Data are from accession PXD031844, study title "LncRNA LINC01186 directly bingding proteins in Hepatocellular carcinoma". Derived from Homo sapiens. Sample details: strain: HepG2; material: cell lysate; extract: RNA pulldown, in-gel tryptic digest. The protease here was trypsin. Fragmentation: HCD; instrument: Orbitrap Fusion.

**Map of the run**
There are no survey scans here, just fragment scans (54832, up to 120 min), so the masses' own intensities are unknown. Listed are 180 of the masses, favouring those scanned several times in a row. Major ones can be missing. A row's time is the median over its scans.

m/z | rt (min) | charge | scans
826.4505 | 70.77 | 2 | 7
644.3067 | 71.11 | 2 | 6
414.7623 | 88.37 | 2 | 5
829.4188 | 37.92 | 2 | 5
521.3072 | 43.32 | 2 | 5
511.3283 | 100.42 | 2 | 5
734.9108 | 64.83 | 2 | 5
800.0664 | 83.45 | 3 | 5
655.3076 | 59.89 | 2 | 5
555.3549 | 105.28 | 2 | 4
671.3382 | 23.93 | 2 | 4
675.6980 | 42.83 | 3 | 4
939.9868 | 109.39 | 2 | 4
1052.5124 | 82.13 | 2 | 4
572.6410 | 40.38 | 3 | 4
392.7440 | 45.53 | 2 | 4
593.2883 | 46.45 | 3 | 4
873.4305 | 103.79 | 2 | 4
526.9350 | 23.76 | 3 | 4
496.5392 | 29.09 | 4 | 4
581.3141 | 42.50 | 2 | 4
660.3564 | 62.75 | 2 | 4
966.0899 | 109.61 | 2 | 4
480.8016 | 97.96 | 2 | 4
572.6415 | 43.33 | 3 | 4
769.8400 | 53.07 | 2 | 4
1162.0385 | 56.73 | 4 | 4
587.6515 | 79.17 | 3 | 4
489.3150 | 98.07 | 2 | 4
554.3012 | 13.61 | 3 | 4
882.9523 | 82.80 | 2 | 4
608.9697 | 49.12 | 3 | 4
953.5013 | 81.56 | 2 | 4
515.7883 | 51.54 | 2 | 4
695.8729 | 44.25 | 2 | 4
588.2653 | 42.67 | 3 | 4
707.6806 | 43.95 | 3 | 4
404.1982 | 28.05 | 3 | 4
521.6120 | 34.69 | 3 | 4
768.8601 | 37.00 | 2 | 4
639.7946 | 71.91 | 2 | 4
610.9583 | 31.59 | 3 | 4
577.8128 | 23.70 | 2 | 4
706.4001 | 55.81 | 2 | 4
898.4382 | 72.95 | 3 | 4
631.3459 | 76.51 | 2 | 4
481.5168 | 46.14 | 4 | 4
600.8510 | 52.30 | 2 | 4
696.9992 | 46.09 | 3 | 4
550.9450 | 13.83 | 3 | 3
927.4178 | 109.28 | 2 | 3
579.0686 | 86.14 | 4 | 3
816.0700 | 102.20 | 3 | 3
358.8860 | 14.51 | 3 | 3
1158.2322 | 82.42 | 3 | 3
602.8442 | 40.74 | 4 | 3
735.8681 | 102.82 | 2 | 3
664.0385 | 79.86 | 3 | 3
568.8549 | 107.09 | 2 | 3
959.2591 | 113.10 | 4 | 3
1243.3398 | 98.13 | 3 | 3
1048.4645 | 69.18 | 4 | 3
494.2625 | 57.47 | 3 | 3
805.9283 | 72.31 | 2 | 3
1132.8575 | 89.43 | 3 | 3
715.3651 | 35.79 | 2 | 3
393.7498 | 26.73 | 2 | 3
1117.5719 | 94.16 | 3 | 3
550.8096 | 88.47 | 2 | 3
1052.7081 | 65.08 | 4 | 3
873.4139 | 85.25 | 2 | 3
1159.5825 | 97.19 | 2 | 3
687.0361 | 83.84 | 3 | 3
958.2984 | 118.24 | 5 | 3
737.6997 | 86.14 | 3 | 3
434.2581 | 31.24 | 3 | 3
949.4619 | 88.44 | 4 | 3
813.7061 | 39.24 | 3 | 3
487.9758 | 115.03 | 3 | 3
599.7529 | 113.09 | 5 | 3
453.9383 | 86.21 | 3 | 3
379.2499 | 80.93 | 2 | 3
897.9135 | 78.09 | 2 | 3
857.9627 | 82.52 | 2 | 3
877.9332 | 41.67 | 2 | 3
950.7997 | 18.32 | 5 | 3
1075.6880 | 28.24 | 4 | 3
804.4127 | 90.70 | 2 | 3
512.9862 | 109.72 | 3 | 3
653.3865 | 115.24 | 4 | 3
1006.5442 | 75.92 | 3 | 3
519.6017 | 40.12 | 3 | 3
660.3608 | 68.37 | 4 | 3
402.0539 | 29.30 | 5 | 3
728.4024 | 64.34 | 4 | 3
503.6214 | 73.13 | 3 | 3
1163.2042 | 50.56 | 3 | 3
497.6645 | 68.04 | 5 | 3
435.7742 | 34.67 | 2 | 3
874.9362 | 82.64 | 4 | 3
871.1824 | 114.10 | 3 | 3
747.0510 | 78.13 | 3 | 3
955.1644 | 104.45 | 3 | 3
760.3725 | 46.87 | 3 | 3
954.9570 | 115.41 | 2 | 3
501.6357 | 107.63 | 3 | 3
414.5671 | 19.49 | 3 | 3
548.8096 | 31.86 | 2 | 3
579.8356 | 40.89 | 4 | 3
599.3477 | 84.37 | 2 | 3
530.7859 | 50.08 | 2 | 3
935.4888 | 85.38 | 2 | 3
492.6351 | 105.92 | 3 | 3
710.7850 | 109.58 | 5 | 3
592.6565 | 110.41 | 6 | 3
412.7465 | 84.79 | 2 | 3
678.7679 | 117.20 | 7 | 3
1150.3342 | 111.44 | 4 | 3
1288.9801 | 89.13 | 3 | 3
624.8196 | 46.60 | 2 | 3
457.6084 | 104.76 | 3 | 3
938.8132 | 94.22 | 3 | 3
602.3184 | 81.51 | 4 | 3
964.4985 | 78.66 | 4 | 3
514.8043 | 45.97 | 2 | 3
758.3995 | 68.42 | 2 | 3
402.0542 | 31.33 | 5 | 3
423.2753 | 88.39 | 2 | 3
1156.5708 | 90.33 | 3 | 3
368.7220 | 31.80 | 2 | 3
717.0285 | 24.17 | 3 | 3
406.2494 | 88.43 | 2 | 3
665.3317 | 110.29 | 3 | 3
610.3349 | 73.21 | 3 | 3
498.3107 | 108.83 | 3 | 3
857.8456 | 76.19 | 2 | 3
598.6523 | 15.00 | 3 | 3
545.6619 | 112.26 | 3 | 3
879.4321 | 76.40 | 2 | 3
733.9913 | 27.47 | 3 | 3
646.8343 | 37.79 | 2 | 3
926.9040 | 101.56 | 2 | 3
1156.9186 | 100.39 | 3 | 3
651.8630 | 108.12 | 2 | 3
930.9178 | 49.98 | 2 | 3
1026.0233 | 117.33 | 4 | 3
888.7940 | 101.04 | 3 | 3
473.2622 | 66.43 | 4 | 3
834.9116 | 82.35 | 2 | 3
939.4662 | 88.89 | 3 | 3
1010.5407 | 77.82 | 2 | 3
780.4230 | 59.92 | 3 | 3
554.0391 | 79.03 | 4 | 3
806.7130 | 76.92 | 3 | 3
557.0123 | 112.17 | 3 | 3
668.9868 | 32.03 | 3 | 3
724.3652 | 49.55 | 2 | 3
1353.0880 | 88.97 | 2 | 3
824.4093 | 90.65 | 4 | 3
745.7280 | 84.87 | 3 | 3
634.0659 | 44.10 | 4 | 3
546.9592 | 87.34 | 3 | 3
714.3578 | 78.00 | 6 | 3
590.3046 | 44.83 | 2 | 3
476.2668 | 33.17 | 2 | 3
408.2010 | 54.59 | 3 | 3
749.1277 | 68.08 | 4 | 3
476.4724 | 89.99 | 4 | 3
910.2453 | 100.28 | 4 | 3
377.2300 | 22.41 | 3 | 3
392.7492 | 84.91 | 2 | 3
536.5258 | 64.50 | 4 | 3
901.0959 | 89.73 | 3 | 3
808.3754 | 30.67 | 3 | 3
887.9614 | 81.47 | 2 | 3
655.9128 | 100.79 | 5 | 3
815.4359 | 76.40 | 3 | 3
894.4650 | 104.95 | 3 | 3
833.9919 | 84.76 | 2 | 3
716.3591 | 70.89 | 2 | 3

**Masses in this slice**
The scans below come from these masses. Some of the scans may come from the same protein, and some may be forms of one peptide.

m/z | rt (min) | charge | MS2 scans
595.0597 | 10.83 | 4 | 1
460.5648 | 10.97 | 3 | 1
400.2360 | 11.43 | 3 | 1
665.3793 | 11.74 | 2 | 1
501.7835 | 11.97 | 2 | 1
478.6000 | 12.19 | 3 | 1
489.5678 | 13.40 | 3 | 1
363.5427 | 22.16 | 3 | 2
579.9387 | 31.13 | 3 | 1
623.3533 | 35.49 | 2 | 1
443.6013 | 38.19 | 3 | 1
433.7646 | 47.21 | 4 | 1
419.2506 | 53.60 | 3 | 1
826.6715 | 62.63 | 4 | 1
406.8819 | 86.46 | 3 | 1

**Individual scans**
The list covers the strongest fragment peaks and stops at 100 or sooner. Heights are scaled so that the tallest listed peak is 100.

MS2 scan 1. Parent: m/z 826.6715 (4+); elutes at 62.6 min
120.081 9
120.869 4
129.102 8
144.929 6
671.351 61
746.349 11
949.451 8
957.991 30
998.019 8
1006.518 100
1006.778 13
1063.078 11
Peptide candidates:
1. TEMKQGAPTSFLPPEASQLKPDRQQFQSR with an M+1 precursor, 0.60
2. anything else, 0.40
Interpreted peaks: imm. F = 120.081, y17+++ = 671.351, b7 = 746.349, y16++ = 957.991, y17++ = 1006.518

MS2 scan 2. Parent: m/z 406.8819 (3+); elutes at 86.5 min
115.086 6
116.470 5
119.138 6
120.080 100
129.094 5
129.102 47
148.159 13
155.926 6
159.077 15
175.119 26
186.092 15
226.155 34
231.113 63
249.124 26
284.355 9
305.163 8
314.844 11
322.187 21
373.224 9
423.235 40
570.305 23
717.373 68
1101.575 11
Peptide candidates:
1. EFPKFFTFR, 0.99
Interpreted peaks: imm. F = 120.080, y1 = 175.119, internal-PK = 226.155, a2 = 249.124, y2-NH3 = 305.163, y7+++ = 314.844, y2 = 322.187, internal-FPK = 373.224, y3 = 423.235, y4 = 570.305, y5 = 717.373

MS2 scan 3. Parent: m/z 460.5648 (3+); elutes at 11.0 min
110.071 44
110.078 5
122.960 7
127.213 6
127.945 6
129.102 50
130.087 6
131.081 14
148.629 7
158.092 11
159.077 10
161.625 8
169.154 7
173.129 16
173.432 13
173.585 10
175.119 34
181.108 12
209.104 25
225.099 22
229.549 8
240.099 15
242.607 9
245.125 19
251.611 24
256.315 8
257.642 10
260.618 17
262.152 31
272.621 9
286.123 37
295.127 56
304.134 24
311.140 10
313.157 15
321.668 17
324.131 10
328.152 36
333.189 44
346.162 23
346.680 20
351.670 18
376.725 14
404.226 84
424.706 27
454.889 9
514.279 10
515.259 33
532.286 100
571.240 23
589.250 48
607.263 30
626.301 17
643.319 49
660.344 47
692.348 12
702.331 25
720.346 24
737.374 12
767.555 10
Peptide candidates:
1. HAHSSSLQQAASR, 0.99
Interpreted peaks: imm. H = 110.071, internal-AS-CO = 131.081, y1-NH3 = 158.092, internal-AS = 159.077, b3++ = 173.585, y1 = 175.119, a2 = 181.108, b2 = 209.104, internal-HS = 225.099, y2-NH3 = 245.125, b5-H2O++ = 251.611, y5-H2O++ = 257.642, b5++ = 260.618, y2 = 262.152, b6-H2O++ = 295.127, b6++ = 304.134, y6-H2O++ = 321.668, b3-H2O = 328.152, y3 = 333.189, b3 = 346.162, b7-H2O++ = 351.670, y4 = 404.226, b8++ = 424.706, prec-NH3+++ = 454.889, y5-H2O = 514.279, y5-NH3 = 515.259, y5 = 532.286, b6-H2O = 589.250, b6 = 607.263, y6-NH3 = 643.319, y6 = 660.344, a7 = 692.348, b7-H2O = 702.331, b7 = 720.346

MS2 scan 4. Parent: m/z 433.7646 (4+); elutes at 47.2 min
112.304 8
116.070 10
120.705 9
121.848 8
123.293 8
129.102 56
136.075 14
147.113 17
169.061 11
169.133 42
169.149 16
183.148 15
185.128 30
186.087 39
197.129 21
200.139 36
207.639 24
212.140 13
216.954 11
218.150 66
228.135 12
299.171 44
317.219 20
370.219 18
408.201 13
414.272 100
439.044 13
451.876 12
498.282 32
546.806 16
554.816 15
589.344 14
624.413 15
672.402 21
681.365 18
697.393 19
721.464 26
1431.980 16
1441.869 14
Peptide candidates:
1. IANILKDKDPPIPVAK, 0.99
Interpreted peaks: y1-H2O = 129.102, y1 = 147.113, internal-PV-CO = 169.133, b2 = 185.128, internal-AN = 186.087, internal-PV = 197.129, y2-H2O = 200.139, y4++ = 207.639, y2 = 218.150, internal-NI = 228.135, b3 = 299.171, y3 = 317.219, b10+++ = 370.219, y4 = 414.272, b10++ = 554.816, y6 = 624.413, y7 = 721.464

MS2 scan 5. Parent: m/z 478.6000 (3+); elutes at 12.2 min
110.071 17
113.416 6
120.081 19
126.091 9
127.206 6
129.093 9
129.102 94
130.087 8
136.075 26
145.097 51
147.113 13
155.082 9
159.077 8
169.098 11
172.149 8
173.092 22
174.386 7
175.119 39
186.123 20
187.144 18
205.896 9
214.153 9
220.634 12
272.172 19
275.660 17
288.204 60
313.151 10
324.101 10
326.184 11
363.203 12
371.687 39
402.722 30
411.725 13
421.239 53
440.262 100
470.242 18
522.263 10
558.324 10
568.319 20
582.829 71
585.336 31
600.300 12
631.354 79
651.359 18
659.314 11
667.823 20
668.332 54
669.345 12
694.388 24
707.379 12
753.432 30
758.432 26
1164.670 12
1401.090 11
Peptide candidates:
1. TAPPGSAVGKQPAPR, 0.99
Interpreted peaks: a2 = 145.097, b2-H2O = 155.082, b2 = 173.092, y1 = 175.119, y4++ = 220.634, y2 = 272.172, internal-PGSA = 313.151, y3-NH3 = 326.184, y13+++ = 421.239, y4 = 440.262, y5 = 568.319, y12++ = 582.829, y13++ = 631.354, y7 = 753.432

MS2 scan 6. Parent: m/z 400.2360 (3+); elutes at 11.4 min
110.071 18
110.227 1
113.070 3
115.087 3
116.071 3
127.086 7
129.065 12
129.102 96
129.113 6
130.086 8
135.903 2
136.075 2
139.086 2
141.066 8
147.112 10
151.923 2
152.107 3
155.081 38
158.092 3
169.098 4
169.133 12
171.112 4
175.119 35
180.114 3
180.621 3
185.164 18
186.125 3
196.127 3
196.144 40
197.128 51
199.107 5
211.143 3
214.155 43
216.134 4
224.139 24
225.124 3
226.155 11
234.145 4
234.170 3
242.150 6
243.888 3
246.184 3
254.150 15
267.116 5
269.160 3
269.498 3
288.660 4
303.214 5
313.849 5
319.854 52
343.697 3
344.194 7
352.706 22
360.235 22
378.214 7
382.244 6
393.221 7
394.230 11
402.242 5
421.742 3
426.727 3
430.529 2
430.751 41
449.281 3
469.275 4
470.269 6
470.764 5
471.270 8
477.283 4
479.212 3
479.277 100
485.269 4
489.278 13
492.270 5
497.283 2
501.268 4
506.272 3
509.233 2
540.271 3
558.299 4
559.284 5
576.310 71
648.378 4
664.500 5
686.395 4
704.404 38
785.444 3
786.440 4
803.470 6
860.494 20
Peptide candidates:
1. QLPGVKSEGKR, 0.99
Interpreted peaks: internal-PG-CO = 127.086, imm. R = 129.113, internal-PG = 155.081, y1-NH3 = 158.092, y1 = 175.119, y3++ = 180.621, internal-GK = 186.125, internal-LP = 211.143, a2 = 214.155, internal-KS = 216.134, b2-H2O = 224.139, b2-NH3 = 225.124, b2 = 242.150, internal-PGV = 254.150, y5++ = 288.660, y2 = 303.214, y9+++ = 319.854, y6-H2O++ = 343.697, y6-NH3++ = 344.194, y6++ = 352.706, y3 = 360.235, b4-H2O = 378.214, internal-PGVK = 382.244, prec-H2O+++ = 394.230, y7++ = 402.242, y8-H2O++ = 421.742, y8++ = 430.751, internal-PGVKS = 469.275, y9-H2O++ = 470.269, y9-NH3++ = 470.764, y4-H2O = 471.270, b5-H2O = 477.283, y9++ = 479.277, y4 = 489.278, y5-H2O = 558.299, y5-NH3 = 559.284, y5 = 576.310, y6-H2O = 686.395, y6 = 704.404, y7-NH3 = 786.440, y7 = 803.470, y8 = 860.494

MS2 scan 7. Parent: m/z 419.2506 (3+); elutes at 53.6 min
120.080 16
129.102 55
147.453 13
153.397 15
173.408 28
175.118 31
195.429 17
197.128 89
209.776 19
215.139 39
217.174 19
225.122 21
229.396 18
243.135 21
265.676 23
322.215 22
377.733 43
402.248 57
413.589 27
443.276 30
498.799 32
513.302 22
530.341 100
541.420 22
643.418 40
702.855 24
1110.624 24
Peptide candidates:
1. QLELEIKNLR, 0.99
Interpreted peaks: y1 = 175.118, internal-LE-CO = 215.139, b2-NH3 = 225.122, internal-LE = 243.135, y4++ = 265.676, y5++ = 322.215, y6-H2O++ = 377.733, y3 = 402.248, y7++ = 443.276, y8-H2O++ = 498.799, y4 = 530.341, y5 = 643.418

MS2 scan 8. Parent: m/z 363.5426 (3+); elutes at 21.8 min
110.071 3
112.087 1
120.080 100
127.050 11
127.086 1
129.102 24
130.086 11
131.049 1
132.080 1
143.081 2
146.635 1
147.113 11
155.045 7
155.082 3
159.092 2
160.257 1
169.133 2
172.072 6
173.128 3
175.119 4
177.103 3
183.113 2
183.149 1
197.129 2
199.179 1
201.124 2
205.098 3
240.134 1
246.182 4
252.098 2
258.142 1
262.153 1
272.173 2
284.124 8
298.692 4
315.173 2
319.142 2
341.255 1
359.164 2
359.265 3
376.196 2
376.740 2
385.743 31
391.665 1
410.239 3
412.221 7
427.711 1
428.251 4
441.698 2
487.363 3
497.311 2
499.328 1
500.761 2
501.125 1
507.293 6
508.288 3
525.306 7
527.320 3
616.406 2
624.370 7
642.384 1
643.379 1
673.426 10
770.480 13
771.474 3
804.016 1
Peptide candidates:
1. FGNPGEKLVK, 0.99
Interpreted peaks: imm. F = 120.080, internal-PG-CO = 127.086, y1-H2O = 129.102, y1-NH3 = 130.086, y1 = 147.113, internal-PG = 155.082, internal-GN = 172.072, a2 = 177.103, b2 = 205.098, y2 = 246.182, internal-PGE = 284.124, b3 = 319.142, y3-H2O = 341.255, y3 = 359.265, y7-H2O++ = 376.740, y7++ = 385.743, internal-PGEK = 412.221, internal-GEKL = 428.251, y4 = 487.363, internal-PGEKL = 525.306, y5 = 616.406, internal-PGEKLV = 624.370, y6 = 673.426, y7 = 770.480

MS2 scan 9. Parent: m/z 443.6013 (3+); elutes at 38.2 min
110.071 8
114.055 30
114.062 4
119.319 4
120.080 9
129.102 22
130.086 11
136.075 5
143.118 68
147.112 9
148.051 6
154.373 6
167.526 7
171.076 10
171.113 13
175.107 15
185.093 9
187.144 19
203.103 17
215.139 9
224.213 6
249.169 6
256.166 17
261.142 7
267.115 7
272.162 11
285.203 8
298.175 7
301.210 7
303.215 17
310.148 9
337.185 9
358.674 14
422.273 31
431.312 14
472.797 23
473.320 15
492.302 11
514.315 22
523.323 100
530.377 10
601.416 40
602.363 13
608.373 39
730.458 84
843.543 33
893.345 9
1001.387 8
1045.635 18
Peptide candidates:
1. [+42.0106]-AGITTIEAVKRK, 0.99
Interpreted peaks: b1 = 114.055, y1-H2O = 129.102, y1-NH3 = 130.086, internal-GI-CO = 143.118, y1 = 147.112, b2 = 171.076, internal-GI = 171.113, internal-TT-CO = 175.107, internal-TT-H2O = 185.093, internal-IT-CO = 187.144, internal-TT = 203.103, internal-IT = 215.139, a3 = 256.166, internal-GIT = 272.162, y2-H2O = 285.203, y5++ = 301.210, y2 = 303.215, y7++ = 422.273, y3 = 431.312, y8++ = 472.797, y9-H2O++ = 514.315, y9++ = 523.323, y4 = 530.377, y5 = 601.416, y11++ = 608.373, y6 = 730.458, y7 = 843.543, y9 = 1045.635

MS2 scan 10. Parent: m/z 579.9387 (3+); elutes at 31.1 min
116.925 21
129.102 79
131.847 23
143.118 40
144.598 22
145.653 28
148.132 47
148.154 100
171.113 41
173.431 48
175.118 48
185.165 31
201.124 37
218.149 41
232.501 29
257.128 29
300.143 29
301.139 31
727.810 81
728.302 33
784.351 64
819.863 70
Peptide candidates:
1. VALSDDETKETENMR, 0.90
Interpreted peaks: a2 = 143.118, b2 = 171.113, y1 = 175.118, y12++ = 727.810, y13++ = 784.351, y14++ = 819.863

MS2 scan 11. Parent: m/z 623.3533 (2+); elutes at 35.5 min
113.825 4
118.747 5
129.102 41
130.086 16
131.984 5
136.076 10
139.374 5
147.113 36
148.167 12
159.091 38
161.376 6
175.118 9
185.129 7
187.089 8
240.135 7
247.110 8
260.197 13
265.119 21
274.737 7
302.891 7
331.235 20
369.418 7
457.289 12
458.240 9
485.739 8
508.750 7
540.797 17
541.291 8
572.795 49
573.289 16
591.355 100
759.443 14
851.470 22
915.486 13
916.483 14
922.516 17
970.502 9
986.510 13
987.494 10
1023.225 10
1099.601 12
Peptide candidates:
1. KRMEIQEAIK, 0.80
2. anything else, 0.20
Interpreted peaks: y1-H2O = 129.102, y1-NH3 = 130.086, y1 = 147.113, y2 = 260.197, y3 = 331.235, b7++ = 458.240, b9-H2O++ = 541.291, b8 = 986.510, b9 = 1099.601

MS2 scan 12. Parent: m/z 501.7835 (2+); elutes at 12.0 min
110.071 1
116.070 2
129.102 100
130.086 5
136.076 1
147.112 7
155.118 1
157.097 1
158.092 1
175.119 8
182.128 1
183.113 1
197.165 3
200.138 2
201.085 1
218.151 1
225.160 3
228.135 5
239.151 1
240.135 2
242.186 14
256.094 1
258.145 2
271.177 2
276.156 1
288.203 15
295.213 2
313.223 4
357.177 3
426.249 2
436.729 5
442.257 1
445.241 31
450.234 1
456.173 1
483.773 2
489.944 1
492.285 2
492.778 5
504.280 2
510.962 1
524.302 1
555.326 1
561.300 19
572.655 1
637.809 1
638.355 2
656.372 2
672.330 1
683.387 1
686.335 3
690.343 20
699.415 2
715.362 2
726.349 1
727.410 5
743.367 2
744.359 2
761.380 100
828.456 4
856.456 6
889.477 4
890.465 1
Peptide candidates:
1. LKAEGSEIR, 0.99
Interpreted peaks: y1-NH3 = 158.092, y1 = 175.119, internal-KA = 200.138, internal-AE = 201.085, b2-NH3 = 225.160, b2 = 242.186, y2-NH3 = 271.177, y2 = 288.203, b3-H2O = 295.213, b3 = 313.223, y8-NH3++ = 436.729, y8++ = 445.241, prec-H2O++ = 492.778, y4 = 504.280, y5 = 561.300, y6-H2O = 672.330, y6 = 690.343, b7 = 715.362, y7-H2O = 743.367, y7-NH3 = 744.359, y7 = 761.380, y8 = 889.477

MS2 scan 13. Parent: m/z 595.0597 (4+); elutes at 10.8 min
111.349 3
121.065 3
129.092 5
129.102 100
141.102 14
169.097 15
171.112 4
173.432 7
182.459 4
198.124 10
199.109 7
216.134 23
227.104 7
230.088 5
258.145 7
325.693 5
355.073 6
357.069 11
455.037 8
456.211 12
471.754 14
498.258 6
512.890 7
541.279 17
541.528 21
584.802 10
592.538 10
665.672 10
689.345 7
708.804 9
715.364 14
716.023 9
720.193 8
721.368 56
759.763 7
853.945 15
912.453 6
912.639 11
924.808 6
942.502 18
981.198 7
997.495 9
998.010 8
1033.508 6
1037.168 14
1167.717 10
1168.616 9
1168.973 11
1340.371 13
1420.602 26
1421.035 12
Peptide candidates:
1. SKPATGEPQKGQPEPAKDQQQK, 0.90
Interpreted peaks: y1-H2O = 129.102, b2-H2O = 198.124, b2-NH3 = 199.109, b2 = 216.134, y2-NH3 = 258.145, internal-PATGE = 456.211, y8++ = 471.754, y20++++ = 541.279, y20++++ isotope = 541.528, y10++ = 584.802, y20+++ = 721.368, y15++ = 853.945, y8 = 942.502, y18++ = 997.495

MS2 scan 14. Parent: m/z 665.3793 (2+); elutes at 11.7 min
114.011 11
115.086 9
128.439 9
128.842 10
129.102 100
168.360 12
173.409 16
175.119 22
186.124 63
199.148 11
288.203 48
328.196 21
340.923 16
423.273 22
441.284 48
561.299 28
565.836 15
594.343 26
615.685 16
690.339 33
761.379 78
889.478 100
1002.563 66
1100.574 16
Compared with scan 12, this peptide measures about 327.19 Da heavier. Recurring here: scan 12's y1, y2, y5, y6, y7 and y8.
Peptide candidates:
1. AAGKLKAEGSEIR, 0.99
Interpreted peaks: a2 = 115.086, y1 = 175.119, internal-GK = 186.124, y2 = 288.203, b4 = 328.196, b5-H2O = 423.273, b5 = 441.284, y5 = 561.299, y10++ = 565.836, y11++ = 594.343, y6 = 690.339, y7 = 761.379, y8 = 889.478, y9 = 1002.563

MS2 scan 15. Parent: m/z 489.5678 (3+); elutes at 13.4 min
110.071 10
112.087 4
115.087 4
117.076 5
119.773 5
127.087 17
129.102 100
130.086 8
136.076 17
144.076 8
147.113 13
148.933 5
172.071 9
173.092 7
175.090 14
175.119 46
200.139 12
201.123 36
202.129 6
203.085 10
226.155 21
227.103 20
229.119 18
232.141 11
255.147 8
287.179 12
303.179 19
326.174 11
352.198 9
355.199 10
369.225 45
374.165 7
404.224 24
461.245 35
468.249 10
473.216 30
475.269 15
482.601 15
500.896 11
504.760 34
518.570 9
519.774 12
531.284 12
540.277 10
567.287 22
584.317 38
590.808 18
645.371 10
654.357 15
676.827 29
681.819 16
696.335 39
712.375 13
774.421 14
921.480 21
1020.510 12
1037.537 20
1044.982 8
Peptide candidates:
1. NGDTASPKEYTAGR, 0.99
Interpreted peaks: imm. R-NH3 = 112.087, imm. Y = 136.076, a2 = 144.076, b2 = 172.071, y1 = 175.119, y2 = 232.141, y3 = 303.179, internal-PKE = 355.199, y4 = 404.224, y8++ = 461.245, y9++ = 504.760, y10++ = 540.277, y5 = 567.287, y11++ = 590.808, y13++ = 676.827, y6 = 696.335, y8 = 921.480

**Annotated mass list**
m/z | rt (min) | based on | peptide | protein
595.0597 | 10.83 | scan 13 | SKPATGEPQKGQPEPAKDQQQK | RBM28
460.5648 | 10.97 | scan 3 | HAHSSSLQQAASR | SVIL
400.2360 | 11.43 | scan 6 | QLPGVKSEGKR | PARP1
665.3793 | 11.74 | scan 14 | AAGKLKAEGSEIR | P4HB
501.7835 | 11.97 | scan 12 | LKAEGSEIR | P4HB
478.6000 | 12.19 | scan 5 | TAPPGSAVGKQPAPR | DIDO1
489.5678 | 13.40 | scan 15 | NGDTASPKEYTAGR | P4HB
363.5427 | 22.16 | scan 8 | FGNPGEKLVK | DDX5
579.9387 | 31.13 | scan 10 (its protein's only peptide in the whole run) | VALSDDETKETENMR | POLD3 (rests on one peptide)
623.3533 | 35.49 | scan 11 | KRMEIQEAIK (uncertain) | SMARCD2, if the peptide is right
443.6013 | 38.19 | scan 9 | [+42.0106]-AGITTIEAVKRK | TPM3 (or a close relative)
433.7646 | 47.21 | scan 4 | IANILKDKDPPIPVAK | PDIA4
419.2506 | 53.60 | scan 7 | QLELEIKNLR | CORO2A
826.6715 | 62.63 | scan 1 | TEMKQGAPTSFLPPEASQLKPDRQQFQSR with an M+1 precursor (uncertain) | HNRNPUL1, if the peptide is right
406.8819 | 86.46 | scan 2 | EFPKFFTFR | ACACA (or a close relative)

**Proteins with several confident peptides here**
- Scans 12, 14 and 15: 3 peptides of Protein disulfide-isomerase (P4HB, P07237). These scans cover residues 66-78 and 107-120 of its 508 residues.